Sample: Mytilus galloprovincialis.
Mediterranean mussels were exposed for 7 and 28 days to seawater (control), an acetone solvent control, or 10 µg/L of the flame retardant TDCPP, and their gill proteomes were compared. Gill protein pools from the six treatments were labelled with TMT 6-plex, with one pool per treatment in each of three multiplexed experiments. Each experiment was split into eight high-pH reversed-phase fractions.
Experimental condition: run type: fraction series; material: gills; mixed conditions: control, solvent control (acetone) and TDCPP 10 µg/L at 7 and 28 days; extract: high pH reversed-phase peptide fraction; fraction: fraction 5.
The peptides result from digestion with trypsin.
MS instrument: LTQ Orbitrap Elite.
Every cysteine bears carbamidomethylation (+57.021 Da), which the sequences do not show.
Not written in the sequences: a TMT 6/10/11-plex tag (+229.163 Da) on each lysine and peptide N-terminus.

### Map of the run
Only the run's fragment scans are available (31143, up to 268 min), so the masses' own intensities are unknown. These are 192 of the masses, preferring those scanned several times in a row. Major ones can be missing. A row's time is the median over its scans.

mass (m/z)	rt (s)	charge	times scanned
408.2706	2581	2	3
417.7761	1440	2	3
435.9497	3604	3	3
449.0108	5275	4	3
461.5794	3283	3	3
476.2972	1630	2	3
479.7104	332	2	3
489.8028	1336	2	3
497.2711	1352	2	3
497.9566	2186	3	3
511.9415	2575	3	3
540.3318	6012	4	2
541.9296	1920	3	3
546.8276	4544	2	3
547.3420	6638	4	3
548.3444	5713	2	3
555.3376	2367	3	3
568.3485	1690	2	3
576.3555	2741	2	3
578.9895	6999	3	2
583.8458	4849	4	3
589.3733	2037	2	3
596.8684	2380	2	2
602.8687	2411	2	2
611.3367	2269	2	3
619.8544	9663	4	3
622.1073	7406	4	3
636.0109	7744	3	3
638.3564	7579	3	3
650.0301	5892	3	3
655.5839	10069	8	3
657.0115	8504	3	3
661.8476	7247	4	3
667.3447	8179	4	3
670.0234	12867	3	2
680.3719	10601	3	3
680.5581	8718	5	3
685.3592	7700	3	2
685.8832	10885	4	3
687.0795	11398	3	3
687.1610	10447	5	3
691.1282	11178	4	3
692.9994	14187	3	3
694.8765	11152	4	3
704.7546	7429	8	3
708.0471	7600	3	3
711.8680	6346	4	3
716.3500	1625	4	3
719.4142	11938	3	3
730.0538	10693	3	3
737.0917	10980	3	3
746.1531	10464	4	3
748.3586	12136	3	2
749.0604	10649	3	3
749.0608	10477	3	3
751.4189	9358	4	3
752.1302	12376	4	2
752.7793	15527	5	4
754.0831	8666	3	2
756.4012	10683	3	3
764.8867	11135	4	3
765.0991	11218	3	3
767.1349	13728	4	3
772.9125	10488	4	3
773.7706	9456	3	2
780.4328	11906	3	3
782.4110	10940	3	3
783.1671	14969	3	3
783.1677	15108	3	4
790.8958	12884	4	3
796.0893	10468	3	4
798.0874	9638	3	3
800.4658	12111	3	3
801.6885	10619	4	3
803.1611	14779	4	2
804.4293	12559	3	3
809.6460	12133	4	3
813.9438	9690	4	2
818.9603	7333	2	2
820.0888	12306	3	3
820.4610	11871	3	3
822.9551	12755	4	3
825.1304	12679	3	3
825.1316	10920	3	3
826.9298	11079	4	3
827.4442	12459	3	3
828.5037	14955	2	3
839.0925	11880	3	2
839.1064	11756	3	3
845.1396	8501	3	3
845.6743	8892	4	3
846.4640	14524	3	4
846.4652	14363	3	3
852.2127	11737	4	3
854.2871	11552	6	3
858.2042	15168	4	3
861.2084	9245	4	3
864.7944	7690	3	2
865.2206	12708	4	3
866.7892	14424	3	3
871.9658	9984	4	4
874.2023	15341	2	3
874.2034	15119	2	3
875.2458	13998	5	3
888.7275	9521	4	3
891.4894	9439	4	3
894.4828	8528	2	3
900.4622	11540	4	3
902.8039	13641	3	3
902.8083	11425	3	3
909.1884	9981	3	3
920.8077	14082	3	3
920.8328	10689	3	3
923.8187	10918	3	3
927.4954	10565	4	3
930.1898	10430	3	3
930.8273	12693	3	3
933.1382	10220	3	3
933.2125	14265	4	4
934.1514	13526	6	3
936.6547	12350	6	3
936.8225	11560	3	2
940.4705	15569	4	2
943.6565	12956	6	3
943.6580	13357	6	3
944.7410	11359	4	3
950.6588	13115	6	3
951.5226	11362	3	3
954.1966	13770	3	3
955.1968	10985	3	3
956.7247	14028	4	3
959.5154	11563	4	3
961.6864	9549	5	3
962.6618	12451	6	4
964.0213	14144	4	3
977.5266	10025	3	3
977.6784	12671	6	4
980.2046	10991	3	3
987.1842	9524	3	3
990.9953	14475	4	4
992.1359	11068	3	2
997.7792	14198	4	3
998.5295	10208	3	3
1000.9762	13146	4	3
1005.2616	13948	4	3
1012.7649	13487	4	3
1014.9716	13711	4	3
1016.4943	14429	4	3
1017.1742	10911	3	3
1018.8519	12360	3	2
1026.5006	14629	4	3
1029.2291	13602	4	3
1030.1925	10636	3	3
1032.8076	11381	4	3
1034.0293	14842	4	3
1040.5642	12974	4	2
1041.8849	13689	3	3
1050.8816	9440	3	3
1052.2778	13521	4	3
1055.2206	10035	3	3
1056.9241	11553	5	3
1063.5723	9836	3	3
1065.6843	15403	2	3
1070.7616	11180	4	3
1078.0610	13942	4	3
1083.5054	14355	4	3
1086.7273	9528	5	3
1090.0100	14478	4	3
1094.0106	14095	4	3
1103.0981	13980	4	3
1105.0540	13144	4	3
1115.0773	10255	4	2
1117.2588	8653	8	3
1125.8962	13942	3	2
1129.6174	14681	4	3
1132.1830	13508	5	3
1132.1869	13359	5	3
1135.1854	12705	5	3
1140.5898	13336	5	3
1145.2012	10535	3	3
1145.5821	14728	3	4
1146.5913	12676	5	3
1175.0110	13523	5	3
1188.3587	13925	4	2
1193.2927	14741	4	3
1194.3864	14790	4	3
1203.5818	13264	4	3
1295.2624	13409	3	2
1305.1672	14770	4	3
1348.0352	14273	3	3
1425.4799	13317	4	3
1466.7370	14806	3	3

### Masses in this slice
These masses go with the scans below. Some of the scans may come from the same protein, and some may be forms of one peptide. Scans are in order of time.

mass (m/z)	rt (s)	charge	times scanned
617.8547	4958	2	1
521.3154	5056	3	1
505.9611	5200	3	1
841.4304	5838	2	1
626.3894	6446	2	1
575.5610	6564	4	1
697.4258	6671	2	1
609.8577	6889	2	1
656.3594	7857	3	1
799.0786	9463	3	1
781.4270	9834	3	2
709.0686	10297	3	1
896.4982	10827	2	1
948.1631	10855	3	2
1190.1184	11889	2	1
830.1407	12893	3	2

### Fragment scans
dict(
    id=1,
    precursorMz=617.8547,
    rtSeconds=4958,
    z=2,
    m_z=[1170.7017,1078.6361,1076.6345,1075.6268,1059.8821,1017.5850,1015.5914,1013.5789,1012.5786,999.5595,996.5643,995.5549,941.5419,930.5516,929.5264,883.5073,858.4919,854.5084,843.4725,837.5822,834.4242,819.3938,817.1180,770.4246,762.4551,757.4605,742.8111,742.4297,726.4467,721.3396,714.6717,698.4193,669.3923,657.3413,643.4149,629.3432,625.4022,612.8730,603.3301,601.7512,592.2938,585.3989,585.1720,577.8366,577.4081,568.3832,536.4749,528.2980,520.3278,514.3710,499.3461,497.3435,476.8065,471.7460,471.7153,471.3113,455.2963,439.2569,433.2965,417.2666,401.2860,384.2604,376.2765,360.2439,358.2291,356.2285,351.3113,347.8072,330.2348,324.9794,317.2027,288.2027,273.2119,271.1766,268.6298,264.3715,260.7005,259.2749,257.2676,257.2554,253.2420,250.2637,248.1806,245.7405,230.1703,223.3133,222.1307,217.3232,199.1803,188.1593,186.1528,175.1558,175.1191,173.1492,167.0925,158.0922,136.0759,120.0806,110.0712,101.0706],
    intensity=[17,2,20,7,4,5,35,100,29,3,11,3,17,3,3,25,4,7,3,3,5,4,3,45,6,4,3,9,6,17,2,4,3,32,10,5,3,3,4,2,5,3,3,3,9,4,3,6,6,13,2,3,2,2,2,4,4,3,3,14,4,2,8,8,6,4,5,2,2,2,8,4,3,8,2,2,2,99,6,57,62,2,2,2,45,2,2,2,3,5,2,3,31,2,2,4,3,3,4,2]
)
Labelled peaks:
- y1, 175.1191
- y2, 288.2027
- y3, 401.2860
- y4, 514.3710
- y5, 643.4149
- b1, 317.2027
- b3, 592.2938
- b4, 721.3396
- b5, 834.4242
- y1-NH3, 158.0922
- y2-NH3, 271.1766
- y3-NH3, 384.2604
- y4-NH3, 497.3435
- y5-H2O, 625.4022
- y6-CH4SO, 726.4467
- y7-CH4SO, 854.5084
- b3-CH4SO, 528.2980
- b4-CH4SO, 657.3413
- b5-CH4SO, 770.4246
- b6-CH4SO, 883.5073
- a2, 417.2666
- imm(Q), 101.0706
- tag ion, 230.1703
Proposed sequence: SQM[Oxidation]ELIIR, 0.90

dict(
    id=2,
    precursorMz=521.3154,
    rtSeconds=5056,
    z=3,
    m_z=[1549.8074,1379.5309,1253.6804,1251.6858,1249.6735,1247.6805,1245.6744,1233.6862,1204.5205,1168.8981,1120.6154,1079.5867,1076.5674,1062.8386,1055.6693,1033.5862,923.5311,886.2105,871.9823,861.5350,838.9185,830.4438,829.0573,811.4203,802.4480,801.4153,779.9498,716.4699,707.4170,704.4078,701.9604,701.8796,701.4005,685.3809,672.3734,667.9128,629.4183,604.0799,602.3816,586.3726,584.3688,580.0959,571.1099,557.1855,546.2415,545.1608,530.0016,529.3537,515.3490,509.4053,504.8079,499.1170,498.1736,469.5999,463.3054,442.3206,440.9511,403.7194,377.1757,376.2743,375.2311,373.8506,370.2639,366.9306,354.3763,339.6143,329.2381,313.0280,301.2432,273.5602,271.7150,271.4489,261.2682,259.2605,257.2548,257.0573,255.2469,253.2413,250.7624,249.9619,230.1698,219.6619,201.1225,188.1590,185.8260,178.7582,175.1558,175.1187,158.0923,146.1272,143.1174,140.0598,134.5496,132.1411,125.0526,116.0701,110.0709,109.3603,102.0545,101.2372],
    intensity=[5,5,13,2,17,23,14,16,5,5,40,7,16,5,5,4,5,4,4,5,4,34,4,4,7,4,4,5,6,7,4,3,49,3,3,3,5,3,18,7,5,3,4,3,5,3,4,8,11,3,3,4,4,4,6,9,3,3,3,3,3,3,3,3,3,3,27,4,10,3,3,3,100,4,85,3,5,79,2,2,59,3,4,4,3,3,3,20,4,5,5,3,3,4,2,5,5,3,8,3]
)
Labelled peaks:
- y1, 175.1187
- y5, 861.5350
- y7, 1033.5862
- y8, 1120.6154
- y9, 1233.6862
- b1, 329.2381
- b2, 442.3206
- b3, 529.3537
- b4, 586.3726
- b5, 701.4005
- b6, 830.4438
- y1-NH3, 158.0923
- y2-NH3, 515.3490
- y3-NH3, 602.3816
- a1, 301.2432
- a6, 802.4480
- imm(E), 102.0545
- tag ion, 230.1698
Proposed sequence: VISGDELSKR, 0.99

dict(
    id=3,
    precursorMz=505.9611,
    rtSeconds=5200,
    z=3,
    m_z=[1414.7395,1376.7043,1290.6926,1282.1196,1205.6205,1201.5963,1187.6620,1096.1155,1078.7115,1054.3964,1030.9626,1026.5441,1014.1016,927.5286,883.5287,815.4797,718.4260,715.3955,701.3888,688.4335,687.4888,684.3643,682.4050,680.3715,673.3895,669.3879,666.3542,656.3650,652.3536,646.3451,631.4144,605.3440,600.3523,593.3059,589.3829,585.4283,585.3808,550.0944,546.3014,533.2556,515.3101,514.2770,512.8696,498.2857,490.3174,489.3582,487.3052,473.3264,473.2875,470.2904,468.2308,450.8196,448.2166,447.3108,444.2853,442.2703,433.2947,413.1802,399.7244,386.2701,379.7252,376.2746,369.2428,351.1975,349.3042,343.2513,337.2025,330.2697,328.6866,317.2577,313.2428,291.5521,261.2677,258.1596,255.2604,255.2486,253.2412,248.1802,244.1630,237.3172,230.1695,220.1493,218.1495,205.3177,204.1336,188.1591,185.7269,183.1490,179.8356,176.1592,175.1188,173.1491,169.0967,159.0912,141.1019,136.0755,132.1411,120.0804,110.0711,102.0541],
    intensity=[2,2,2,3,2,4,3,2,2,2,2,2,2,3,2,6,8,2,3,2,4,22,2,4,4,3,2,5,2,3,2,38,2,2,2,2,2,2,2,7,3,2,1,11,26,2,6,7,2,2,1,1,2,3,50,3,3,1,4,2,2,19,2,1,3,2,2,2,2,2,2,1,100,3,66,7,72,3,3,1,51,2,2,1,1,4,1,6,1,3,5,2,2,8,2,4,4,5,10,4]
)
Labelled peaks:
- y1, 376.2746
- y2, 433.2947
- y3, 490.3174
- y4, 605.3440
- y5, 718.4260
- y6, 815.4797
- b1, 386.2701
- b2, 515.3101
- b2++, 258.1596
- b3, 701.3888
- b3++, 351.1975
- b4++, 399.7244
- b6, 1026.5441
- y3-NH3, 473.2875
- b2-NH3, 498.2857
- b3-NH3, 684.3643
- a3, 673.3895
- int EWP, 413.1802
- imm(E), 102.0541
- imm(W), 159.0912
- tag ion, 230.1695
Proposed sequence: REWPIN[Deamidated]GGK, 0.99

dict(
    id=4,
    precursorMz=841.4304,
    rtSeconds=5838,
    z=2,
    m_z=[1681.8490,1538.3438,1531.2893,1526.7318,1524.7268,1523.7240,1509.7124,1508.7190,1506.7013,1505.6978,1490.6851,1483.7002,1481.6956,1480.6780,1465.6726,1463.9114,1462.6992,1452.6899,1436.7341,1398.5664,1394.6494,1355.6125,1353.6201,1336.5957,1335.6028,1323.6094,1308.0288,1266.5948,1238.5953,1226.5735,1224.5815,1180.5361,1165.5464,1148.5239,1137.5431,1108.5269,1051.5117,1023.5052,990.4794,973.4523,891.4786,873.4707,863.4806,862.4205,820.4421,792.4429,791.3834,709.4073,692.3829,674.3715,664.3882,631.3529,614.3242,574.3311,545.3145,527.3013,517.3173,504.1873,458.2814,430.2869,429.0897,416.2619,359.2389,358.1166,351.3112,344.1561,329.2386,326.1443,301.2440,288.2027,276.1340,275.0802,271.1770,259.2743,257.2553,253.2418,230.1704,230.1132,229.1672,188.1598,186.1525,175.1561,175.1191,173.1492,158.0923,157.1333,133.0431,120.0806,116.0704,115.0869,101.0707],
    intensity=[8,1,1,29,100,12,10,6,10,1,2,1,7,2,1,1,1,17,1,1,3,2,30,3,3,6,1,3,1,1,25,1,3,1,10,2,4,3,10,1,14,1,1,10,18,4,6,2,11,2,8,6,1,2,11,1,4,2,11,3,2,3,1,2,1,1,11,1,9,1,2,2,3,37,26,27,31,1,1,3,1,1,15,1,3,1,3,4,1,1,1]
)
Labelled peaks:
- y1, 175.1191
- y2, 288.2027
- y3, 359.2389
- y4, 416.2619
- y6, 574.3311
- y7, 631.3529
- y8, 791.3834
- y9, 862.4205
- y10, 990.4794
- y11, 1137.5431
- y12, 1224.5815
- y13, 1353.6201
- b1, 329.2386
- b2, 458.2814
- b3, 545.3145
- b4, 692.3829
- b5, 820.4421
- b6, 891.4786
- b7, 1051.5117
- b8, 1108.5269
- b9, 1165.5464
- b10, 1266.5948
- b11, 1323.6094
- b12, 1394.6494
- y1-NH3, 158.0923
- y2-NH3, 271.1770
- y7-NH3, 614.3242
- y10-NH3, 973.4523
- y13-H2O, 1335.6028
- y13-NH3, 1336.5957
- b3-H2O, 527.3013
- b4-H2O, 674.3715
- b6-H2O, 873.4707
- b9-NH3, 1148.5239
- a1, 301.2440
- a2, 430.2869
- a4, 664.3882
- a5, 792.4429
- a6, 863.4806
- precursor, 1681.8490
- int TGA, 230.1132
- int CGG, 275.0802
- int FQ, 276.1340
- imm(Q), 101.0707
- imm(F), 120.0806
- imm(C(cam)), 133.0431
- tag ion, 230.1704
Proposed sequence: VESFQACGGTGAIR, 0.99

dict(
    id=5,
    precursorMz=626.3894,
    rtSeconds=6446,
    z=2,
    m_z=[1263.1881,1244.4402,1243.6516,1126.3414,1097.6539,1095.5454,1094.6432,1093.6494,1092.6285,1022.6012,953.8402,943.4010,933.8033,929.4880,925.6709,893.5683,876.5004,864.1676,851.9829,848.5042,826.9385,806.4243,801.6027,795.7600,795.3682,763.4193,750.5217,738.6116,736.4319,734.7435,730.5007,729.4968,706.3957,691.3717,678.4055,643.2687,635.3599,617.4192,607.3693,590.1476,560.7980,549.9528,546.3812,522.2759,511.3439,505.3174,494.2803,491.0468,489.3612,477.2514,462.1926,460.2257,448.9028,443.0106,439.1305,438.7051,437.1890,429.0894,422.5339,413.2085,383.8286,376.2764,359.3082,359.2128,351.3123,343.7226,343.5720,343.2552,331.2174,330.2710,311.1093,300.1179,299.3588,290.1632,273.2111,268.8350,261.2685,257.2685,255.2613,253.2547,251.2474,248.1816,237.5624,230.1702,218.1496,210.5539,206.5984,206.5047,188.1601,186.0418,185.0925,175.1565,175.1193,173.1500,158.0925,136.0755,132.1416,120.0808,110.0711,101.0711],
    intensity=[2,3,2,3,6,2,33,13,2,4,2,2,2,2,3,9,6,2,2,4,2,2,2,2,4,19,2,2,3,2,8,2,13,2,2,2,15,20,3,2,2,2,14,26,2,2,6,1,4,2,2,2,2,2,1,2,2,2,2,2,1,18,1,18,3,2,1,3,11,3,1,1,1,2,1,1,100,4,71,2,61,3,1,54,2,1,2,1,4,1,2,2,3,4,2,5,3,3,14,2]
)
Labelled peaks:
- y1, 376.2764
- y2, 489.3612
- y3, 546.3812
- y4, 617.4192
- y5, 730.5007
- y6, 893.5683
- b1, 359.2128
- b2, 522.2759
- b3, 635.3599
- b4, 706.3957
- b5, 763.4193
- b6, 876.5004
- a1, 331.2174
- a2, 494.2803
- a3, 607.3693
- a4, 678.4055
- a6, 848.5042
- imm(Y), 136.0755
- tag ion, 230.1702
Proposed sequence: EYIAGIK, 0.99

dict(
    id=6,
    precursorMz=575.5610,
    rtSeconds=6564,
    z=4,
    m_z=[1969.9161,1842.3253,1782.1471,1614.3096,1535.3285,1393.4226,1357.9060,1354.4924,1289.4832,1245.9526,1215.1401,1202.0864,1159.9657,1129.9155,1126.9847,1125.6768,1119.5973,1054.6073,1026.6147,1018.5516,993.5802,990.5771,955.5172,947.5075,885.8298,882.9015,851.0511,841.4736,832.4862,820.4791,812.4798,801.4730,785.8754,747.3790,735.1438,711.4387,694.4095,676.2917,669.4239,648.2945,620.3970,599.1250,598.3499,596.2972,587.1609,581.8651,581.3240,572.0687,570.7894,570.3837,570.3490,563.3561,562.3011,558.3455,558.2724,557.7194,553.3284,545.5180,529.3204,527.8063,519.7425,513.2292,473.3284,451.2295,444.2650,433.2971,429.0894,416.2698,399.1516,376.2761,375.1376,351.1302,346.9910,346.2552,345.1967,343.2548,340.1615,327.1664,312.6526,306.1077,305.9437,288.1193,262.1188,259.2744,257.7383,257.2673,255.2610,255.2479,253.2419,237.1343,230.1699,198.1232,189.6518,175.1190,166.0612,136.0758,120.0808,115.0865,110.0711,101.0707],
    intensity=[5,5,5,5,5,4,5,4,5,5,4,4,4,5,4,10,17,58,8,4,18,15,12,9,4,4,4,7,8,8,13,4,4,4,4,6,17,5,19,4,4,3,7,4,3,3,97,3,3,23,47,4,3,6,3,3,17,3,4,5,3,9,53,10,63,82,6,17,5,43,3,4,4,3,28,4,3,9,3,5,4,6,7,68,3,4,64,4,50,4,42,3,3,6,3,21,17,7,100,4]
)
Labelled peaks:
- y1, 376.2761
- y2, 433.2971
- y4, 669.4239
- y5, 832.4862
- y6, 947.5075
- y7, 1018.5516
- y8, 1119.5973
- b1, 345.1967
- b2, 444.2650
- b3, 581.3240
- b4, 694.4095
- b5, 841.4736
- b6, 955.5172
- a2, 416.2698
- a3, 553.3284
- int VH, 237.1343
- int FN, 262.1188
- int TAD, 288.1193
- int PQT, 327.1664
- int NPQ, 340.1615
- int PQTAD, 513.2292
- int PQTADY, 676.2917
- imm(Q), 101.0707
- imm(H), 110.0711
- imm(F), 120.0808
- imm(Y), 136.0758
- tag ion, 230.1699
Proposed sequence: DVHIFNPQTADYVHGK, 0.99

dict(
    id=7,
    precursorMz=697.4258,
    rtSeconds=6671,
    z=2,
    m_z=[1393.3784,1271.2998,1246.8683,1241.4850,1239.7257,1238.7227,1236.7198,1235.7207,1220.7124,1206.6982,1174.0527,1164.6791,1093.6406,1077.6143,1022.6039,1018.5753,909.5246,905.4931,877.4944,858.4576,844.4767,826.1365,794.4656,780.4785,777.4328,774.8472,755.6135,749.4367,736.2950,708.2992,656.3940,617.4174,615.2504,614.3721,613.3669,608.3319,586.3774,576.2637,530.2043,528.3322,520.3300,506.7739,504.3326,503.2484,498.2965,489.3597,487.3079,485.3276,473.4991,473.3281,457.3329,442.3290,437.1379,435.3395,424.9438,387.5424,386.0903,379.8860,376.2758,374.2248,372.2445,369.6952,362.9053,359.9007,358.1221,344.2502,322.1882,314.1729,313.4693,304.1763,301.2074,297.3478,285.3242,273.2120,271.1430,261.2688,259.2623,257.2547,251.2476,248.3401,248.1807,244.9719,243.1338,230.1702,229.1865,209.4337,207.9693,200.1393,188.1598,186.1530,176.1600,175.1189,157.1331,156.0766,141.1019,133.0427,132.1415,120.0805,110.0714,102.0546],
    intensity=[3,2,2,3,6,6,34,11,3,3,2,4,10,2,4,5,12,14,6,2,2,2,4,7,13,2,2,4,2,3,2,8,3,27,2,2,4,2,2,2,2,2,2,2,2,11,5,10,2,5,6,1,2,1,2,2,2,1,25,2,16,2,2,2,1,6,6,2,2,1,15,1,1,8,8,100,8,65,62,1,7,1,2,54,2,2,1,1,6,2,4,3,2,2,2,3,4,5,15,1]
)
Labelled peaks:
- y1, 376.2758
- y2, 489.3597
- y3, 617.4174
- y4, 780.4785
- y5, 909.5246
- y6, 1022.6039
- y7, 1093.6406
- b1, 301.2074
- b2, 372.2445
- b3, 485.3276
- b4, 614.3721
- b5, 777.4328
- b6, 905.4931
- b7, 1018.5753
- a1, 273.2120
- a2, 344.2502
- a3, 457.3329
- a4, 586.3774
- a5, 749.4367
- a6, 877.4944
- int AIE, 314.1729
- imm(E), 102.0546
- tag ion, 230.1702
Proposed sequence: AAIEYQLK, 0.99

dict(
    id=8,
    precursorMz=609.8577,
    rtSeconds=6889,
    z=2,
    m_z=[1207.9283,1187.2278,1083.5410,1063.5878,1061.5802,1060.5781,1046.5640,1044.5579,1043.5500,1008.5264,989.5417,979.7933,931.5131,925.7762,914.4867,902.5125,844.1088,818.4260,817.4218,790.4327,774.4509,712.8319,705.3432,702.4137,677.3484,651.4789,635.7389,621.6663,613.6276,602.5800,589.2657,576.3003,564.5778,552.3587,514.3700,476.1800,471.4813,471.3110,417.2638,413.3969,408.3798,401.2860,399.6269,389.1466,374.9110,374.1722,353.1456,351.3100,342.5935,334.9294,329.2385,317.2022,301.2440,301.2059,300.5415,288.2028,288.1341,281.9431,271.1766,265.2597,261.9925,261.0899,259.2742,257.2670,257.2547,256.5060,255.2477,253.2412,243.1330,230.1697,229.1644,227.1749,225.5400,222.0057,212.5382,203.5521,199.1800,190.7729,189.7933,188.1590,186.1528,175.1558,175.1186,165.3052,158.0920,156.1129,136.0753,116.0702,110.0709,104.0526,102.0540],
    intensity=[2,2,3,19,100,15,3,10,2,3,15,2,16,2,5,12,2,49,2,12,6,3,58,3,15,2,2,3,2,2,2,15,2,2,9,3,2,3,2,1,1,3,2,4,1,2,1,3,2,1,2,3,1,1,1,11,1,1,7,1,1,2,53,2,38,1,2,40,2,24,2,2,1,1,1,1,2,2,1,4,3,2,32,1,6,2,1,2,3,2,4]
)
Compared with scan 1, the neutral mass is about 15.99 Da lighter. The peaks in common include scan 1's b1, y1, y2, y3 and y4. Shifted by that mass: that scan's b3 to 576.3003, b4 to 705.3432, b5 to 818.4260.
Labelled peaks:
- y1, 175.1186
- y2, 288.2028
- y3, 401.2860
- y4, 514.3700
- y6, 774.4509
- y7, 902.5125
- b1, 317.2022
- b3, 576.3003
- b4, 705.3432
- b5, 818.4260
- b6, 931.5131
- y1-NH3, 158.0920
- y2-NH3, 271.1766
- b6-NH3, 914.4867
- a2, 417.2638
- a4, 677.3484
- a5, 790.4327
- int MEL, 374.1722
- int QME, 389.1466
- imm(E), 102.0540
- imm(M), 104.0526
- tag ion, 230.1697
Proposed sequence: SQMELIIR, 0.99

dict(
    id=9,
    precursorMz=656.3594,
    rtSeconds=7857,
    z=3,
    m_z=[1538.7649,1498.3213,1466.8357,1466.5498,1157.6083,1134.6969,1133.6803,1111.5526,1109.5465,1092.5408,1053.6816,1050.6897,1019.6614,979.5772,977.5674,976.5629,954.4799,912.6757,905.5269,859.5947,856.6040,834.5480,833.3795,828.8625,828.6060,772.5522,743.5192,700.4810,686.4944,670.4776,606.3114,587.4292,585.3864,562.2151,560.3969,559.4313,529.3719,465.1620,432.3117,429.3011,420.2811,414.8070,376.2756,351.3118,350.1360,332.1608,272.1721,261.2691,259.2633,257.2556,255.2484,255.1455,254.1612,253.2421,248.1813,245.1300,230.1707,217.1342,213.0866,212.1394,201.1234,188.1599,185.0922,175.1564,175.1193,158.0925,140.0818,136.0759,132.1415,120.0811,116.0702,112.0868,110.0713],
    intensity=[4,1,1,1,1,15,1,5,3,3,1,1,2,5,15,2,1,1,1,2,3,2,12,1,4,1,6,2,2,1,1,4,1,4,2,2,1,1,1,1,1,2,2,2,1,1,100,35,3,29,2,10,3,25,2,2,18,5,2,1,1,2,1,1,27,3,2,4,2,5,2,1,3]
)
Labelled peaks:
- y1, 175.1193
- y2, 272.1721
- y7, 833.3795
- b1, 587.4292
- b2, 686.4944
- b3, 743.5192
- b4, 856.6040
- b5, 1019.6614
- b6, 1134.6969
- y1-NH3, 158.0925
- y2-H2O, 254.1612
- y2-NH3, 255.1455
- a1, 559.4313
- a4, 828.6060
- int DP-CO, 185.0922
- int DP, 213.0866
- int PF-CO, 217.1342
- int PF, 245.1300
- int PFS, 332.1608
- int FSD, 350.1360
- int FSDD, 465.1620
- int PFSDD, 562.2151
- imm(R-NH3), 112.0868
- imm(F), 120.0811
- imm(Y), 136.0759
- tag ion, 230.1707
Proposed sequence: KVGIYDPFSDDPR, 0.99

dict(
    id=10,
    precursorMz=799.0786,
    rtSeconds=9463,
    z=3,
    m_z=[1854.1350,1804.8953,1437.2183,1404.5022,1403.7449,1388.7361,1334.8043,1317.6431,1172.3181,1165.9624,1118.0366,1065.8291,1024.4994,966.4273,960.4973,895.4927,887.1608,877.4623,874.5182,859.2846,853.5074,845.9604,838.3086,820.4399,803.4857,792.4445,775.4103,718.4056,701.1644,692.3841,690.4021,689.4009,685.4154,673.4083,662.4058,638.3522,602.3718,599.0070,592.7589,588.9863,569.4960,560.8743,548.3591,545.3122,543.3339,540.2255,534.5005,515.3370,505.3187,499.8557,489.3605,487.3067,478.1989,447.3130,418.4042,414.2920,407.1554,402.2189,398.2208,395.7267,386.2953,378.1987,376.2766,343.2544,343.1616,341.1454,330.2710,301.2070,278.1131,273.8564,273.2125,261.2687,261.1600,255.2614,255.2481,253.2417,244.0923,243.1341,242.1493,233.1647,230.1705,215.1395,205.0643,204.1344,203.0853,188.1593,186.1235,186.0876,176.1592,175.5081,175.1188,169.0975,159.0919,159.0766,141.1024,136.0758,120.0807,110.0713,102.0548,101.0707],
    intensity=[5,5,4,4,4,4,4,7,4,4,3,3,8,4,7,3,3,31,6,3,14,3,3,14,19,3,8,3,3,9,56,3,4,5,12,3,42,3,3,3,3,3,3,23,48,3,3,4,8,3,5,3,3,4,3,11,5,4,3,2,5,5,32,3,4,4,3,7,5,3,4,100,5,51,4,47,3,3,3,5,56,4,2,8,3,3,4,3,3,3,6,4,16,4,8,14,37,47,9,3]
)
Labelled peaks:
- y1, 376.2766
- y2, 505.3187
- y3, 602.3718
- y4, 673.4083
- b3, 545.3122
- b4, 692.3841
- b5, 820.4399
- b6, 877.4623
- b7, 1024.4994
- y2-H2O, 487.3067
- b7-CH4SO, 960.4973
- a5, 792.4445
- int DLN, 343.1616
- imm(Q), 101.0707
- imm(E), 102.0548
- imm(F), 120.0807
- tag ion, 230.1705
Proposed sequence: SLDFQGM[Oxidation]LEDLNNAPEK, 0.99

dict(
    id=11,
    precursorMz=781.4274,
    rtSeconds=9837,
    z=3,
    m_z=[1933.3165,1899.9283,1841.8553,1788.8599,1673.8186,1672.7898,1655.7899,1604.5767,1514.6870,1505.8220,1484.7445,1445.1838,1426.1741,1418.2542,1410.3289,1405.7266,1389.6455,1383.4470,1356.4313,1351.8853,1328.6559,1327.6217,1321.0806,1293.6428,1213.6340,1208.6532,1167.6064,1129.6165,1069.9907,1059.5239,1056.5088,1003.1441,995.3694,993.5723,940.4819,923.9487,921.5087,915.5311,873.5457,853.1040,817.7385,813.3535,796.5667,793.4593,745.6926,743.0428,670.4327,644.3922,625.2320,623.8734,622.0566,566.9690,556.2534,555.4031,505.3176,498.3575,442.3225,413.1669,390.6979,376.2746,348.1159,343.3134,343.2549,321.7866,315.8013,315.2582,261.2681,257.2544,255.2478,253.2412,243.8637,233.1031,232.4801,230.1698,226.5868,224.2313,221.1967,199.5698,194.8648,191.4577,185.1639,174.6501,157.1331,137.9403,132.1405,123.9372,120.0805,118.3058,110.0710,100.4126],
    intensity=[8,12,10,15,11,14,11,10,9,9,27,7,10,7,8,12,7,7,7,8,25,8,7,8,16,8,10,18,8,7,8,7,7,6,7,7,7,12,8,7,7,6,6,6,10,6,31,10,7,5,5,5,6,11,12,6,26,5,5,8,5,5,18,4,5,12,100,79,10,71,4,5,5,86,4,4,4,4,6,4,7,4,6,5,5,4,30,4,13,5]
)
Labelled peaks:
- y1, 376.2746
- y2, 505.3176
- y7, 1213.6340
- y8, 1328.6559
- y10, 1484.7445
- b1, 343.2549
- b2, 442.3225
- b3, 555.4031
- b4, 670.4327
- b7, 915.5311
- b9, 1129.6165
- b11, 1405.7266
- y3-NH3, 644.3922
- y12-NH3, 1655.7899
- a1, 315.2582
- imm(F), 120.0805
- tag ion, 230.1698
Proposed sequence: IVLDSTGVDFEEFREK, 0.99

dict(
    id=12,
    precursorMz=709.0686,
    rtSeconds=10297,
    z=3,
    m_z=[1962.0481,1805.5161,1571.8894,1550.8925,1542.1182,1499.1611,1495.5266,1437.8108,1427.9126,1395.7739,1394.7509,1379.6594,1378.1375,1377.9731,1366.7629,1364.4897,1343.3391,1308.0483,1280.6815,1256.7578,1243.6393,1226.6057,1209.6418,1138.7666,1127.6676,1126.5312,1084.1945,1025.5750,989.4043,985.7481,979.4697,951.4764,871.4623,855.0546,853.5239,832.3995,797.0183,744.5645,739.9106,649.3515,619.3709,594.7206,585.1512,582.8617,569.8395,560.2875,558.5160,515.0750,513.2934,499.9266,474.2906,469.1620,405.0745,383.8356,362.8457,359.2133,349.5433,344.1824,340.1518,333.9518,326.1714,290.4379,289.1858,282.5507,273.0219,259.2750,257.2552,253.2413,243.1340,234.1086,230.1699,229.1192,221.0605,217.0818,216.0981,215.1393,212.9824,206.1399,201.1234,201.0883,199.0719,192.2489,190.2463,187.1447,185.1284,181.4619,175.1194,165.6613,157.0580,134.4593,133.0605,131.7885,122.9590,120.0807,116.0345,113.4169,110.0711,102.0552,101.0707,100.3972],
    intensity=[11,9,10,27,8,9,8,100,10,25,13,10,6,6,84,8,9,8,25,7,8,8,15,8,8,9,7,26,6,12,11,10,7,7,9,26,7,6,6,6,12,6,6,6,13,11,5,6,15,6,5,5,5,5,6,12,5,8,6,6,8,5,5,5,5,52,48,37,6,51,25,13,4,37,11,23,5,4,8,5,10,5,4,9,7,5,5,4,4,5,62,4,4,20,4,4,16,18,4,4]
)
Labelled peaks:
- y1, 133.0605
- y2, 234.1086
- b1, 359.2133
- b3, 853.5239
- b5, 1025.5750
- b5++, 513.2934
- b6++, 569.8395
- b7++, 619.3709
- b8, 1366.7629
- b9, 1437.8108
- b10, 1550.8925
- y1-NH3, 116.0345
- y2-H2O, 216.0981
- y2-NH3, 217.0818
- int ELT-H2O, 326.1714
- int ELT, 344.1824
- imm(E), 102.0552
- imm(H), 110.0711
- tag ion, 230.1699
Proposed sequence: EHKGDIVEALVELTN, 0.99

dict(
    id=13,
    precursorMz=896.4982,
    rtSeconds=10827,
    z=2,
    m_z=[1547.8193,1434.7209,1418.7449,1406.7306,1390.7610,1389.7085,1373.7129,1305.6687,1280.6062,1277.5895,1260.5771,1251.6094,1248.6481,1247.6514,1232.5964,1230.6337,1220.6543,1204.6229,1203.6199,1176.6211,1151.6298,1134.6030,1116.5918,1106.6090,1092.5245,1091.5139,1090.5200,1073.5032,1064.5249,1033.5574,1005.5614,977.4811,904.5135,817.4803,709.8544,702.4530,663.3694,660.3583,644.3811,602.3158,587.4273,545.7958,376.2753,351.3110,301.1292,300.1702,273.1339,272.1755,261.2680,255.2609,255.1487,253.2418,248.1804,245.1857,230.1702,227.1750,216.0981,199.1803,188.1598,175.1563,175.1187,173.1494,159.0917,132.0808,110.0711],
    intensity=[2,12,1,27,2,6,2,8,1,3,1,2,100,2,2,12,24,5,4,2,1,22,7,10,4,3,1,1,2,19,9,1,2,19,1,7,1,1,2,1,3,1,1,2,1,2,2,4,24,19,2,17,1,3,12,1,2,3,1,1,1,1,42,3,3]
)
Labelled peaks:
- y2, 245.1857
- b1, 587.4273
- b2, 702.4530
- b3, 817.4803
- b4, 904.5135
- b5, 1033.5574
- b6, 1134.6030
- b7, 1248.6481
- b8, 1434.7209
- b9, 1547.8193
- y2-H2O, 227.1750
- y9-NH3, 1073.5032
- b6-H2O, 1116.5918
- b7-H2O, 1230.6337
- a5, 1005.5614
- a6, 1106.6090
- a7, 1220.6543
- a8, 1406.7306
- int TN, 216.0981
- int WL-CO, 272.1755
- int NW-CO, 273.1339
- int WL, 300.1702
- int NW, 301.1292
- imm(W), 159.0917
- tag ion, 230.1702
Proposed sequence: KDDSETNWLLL, 0.99

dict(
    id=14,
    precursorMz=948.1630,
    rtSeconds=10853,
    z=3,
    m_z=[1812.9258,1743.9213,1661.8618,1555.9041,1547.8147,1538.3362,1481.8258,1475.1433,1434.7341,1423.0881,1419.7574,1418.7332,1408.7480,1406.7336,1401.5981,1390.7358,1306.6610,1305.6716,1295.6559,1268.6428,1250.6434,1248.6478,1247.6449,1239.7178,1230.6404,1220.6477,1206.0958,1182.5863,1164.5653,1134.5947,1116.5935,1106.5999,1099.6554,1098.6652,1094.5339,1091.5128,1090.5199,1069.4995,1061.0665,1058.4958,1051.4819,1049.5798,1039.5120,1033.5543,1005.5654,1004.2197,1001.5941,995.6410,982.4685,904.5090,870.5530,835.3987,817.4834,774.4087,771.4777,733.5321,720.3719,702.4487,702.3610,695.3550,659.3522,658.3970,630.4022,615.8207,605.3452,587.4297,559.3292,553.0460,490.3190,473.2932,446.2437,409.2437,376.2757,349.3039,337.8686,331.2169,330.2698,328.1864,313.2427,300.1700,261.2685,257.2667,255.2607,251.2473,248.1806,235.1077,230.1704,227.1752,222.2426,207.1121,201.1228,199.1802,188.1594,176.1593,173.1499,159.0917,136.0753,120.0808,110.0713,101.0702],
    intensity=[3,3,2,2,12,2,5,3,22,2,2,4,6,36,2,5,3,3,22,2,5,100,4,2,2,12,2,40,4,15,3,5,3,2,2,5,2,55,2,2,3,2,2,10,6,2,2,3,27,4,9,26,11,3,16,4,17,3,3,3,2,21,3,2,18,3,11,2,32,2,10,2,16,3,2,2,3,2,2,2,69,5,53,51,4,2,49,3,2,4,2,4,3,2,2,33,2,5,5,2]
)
Compared with scan 13, this peptide measures about 1050.49 Da heavier. Shared peaks include that scan's b2, b3, b4, b5, b6, b7, b8 and b9. Shifted by that mass: scan 13's y2 to 1295.6559 (y9 here).
Labelled peaks:
- y1, 376.2757
- y2, 490.3190
- y3, 605.3452
- y4, 720.3719
- y5, 835.3987
- y6, 982.4685
- y7, 1069.4995
- y8, 1182.5863
- y9, 1295.6559
- y10, 1408.7480
- b1, 587.4297
- b2, 702.4487
- b3, 817.4834
- b3++, 409.2437
- b4, 904.5090
- b5, 1033.5543
- b6, 1134.5947
- b7, 1248.6478
- b8, 1434.7341
- b9, 1547.8147
- b9++, 774.4087
- y2-NH3, 473.2932
- y4-H2O, 702.3610
- y7-H2O, 1051.4819
- y8-H2O, 1164.5653
- y10-H2O, 1390.7358
- b6-H2O, 1116.5935
- b7-H2O, 1230.6404
- b7-H2O++, 615.8207
- a5, 1005.5654
- a7, 1220.6477
- a8, 1406.7336
- int LL-CO, 199.1802
- int LS, 201.1228
- int SF-CO, 207.1121
- int LL, 227.1752
- int SF, 235.1077
- int WL, 300.1700
- imm(F), 120.0808
- imm(W), 159.0917
- tag ion, 230.1704
Proposed sequence: KDDSETNWLLLSFDDDNK, 0.99
Apparently also in the isolation window: TDLVIVLDASTSVGEDNFKK, charge 3, m/z 946.87; its peaks: b2 446.2437, b3 559.3292, b4 658.3970, y2 733.5321, b5 771.4777, b6 870.5530, b8 1098.6652

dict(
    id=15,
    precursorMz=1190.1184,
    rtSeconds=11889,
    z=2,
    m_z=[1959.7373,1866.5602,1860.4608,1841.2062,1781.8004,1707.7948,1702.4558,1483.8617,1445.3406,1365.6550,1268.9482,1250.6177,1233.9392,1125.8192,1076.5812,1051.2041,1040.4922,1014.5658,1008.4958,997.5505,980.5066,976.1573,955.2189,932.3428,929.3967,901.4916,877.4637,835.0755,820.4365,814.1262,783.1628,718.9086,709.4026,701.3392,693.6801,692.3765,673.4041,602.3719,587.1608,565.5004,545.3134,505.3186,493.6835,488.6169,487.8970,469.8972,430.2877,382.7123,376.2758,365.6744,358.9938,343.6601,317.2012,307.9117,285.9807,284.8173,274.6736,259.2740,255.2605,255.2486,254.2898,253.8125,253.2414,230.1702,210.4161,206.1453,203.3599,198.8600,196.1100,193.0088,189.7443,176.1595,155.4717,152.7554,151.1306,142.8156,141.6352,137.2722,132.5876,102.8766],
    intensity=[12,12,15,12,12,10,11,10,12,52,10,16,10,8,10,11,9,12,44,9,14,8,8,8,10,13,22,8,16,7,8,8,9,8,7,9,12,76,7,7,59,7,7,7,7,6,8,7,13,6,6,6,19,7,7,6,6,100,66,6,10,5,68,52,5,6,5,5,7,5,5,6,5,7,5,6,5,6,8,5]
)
Against scan 10, the neutral mass is about 15.99 Da lighter. Shared peaks include that scan's b3, b4, b5, b6, y1, y2, y3 and y4. Moved by the same mass: scan 10's b7 to 1008.4958.
Labelled peaks:
- y1, 376.2758
- y2, 505.3186
- y3, 602.3719
- y4, 673.4041
- y6, 901.4916
- y7, 1014.5658
- b1, 317.2012
- b2, 430.2877
- b3, 545.3134
- b4, 692.3765
- b5, 820.4365
- b6, 877.4637
- b7, 1008.4958
- b9, 1250.6177
- b10, 1365.6550
- y7-NH3, 997.5505
- a7, 980.5066
- tag ion, 230.1702
Proposed sequence: SLDFQGMLEDLNNAPEK, 0.99

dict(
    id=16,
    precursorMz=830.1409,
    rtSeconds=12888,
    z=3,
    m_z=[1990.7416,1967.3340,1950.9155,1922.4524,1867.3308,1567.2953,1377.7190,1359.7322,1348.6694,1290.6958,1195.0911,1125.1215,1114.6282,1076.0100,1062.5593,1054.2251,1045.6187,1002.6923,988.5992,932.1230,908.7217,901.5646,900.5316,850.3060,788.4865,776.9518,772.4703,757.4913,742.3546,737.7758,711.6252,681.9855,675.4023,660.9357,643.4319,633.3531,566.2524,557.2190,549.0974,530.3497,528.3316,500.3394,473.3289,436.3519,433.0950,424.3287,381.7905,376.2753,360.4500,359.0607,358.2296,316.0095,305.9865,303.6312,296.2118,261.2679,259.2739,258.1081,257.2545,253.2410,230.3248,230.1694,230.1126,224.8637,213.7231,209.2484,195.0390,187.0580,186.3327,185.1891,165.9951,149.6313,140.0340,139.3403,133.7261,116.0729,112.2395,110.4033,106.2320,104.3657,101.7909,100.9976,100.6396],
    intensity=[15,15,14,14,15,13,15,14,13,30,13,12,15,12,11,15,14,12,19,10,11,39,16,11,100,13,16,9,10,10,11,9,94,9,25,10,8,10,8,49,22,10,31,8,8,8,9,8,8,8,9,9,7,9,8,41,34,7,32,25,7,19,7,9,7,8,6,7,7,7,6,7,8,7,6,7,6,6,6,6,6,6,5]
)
Labelled peaks:
- y1, 376.2753
- y2, 473.3289
- y3, 530.3497
- y4, 643.4319
- y5, 772.4703
- y6, 900.5316
- b2, 358.2296
- b4, 528.3316
- b5, 675.4023
- b6, 788.4865
- b7, 901.5646
- b8, 988.5992
- b9, 1045.6187
- a4, 500.3394
- tag ion, 230.1694
Proposed sequence: GAGLFLLSGEDSVIQELGPK, 0.99

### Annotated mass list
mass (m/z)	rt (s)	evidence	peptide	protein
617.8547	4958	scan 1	SQM[Oxidation]ELIIR	aspartate transaminase (A0A8B6GLQ5)
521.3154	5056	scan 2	VISGDELSKR	ADF-H domain-containing protein (A0A8B6CEA7)
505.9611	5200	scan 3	REWPIN[Deamidated]GGK	Lethal(2) giant larvae protein (A0A8B6C4P6)
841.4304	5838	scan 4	VESFQACGGTGAIR	aspartate transaminase (A0A8B6GLQ5)
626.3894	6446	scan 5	EYIAGIK	Misacylated tRNA(Ala) deacylase (A0A8B6EAX8)
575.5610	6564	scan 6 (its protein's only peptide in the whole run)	DVHIFNPQTADYVHGK	Vacuolar protein sorting-associated protein 13A/C (A0A8B6GVV3) (rests on one peptide)
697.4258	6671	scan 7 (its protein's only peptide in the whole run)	AAIEYQLK	Tetratricopeptide repeat protein 30 (A0A8B6CPP5) (rests on one peptide)
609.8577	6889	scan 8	SQMELIIR	aspartate transaminase (A0A8B6GLQ5)
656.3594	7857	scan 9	KVGIYDPFSDDPR	Lethal(2) giant larvae protein (A0A8B6C4P6)
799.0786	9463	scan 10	SLDFQGM[Oxidation]LEDLNNAPEK	aspartate transaminase (A0A8B6GLQ5)
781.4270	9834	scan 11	IVLDSTGVDFEEFREK	ADF-H domain-containing protein (A0A8B6CEA7)
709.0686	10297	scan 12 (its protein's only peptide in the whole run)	EHKGDIVEALVELTN	Nascent polypeptide-associated complex subunit alpha-like UBA domain-containing protein (A0A8B6DV99) (rests on one peptide)
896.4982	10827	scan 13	KDDSETNWLLL	ADF-H domain-containing protein (A0A8B6CEA7)
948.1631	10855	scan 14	KDDSETNWLLLSFDDDNK	ADF-H domain-containing protein (A0A8B6CEA7)
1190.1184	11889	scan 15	SLDFQGMLEDLNNAPEK	aspartate transaminase (A0A8B6GLQ5)
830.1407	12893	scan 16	GAGLFLLSGEDSVIQELGPK	Misacylated tRNA(Ala) deacylase (A0A8B6EAX8)

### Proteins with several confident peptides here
- Scans 1, 4, 8, 10 and 15: 3 peptides of aspartate transaminase (MGAL_10B042773, A0A8B6GLQ5). These scans cover residues 99-112, 161-177 and 279-286 of its 408 residues.
- Scans 2, 11, 13 and 14: 4 peptides of ADF-H domain-containing protein (MGAL_10B009277, A0A8B6CEA7). These scans cover residues 18-51 and 64-73 of its 81 residues.
- Scans 3 and 9: 2 peptides of Lethal(2) giant larvae protein (MGAL_10B072131, A0A8B6C4P6). These scans cover residues 136-144 and 210-222 of its 789 residues.
- Scans 5 and 16: 2 peptides of Misacylated tRNA(Ala) deacylase (MGAL_10B069851, A0A8B6EAX8). These scans cover residues 357-376 and 411-417 of its 420 residues.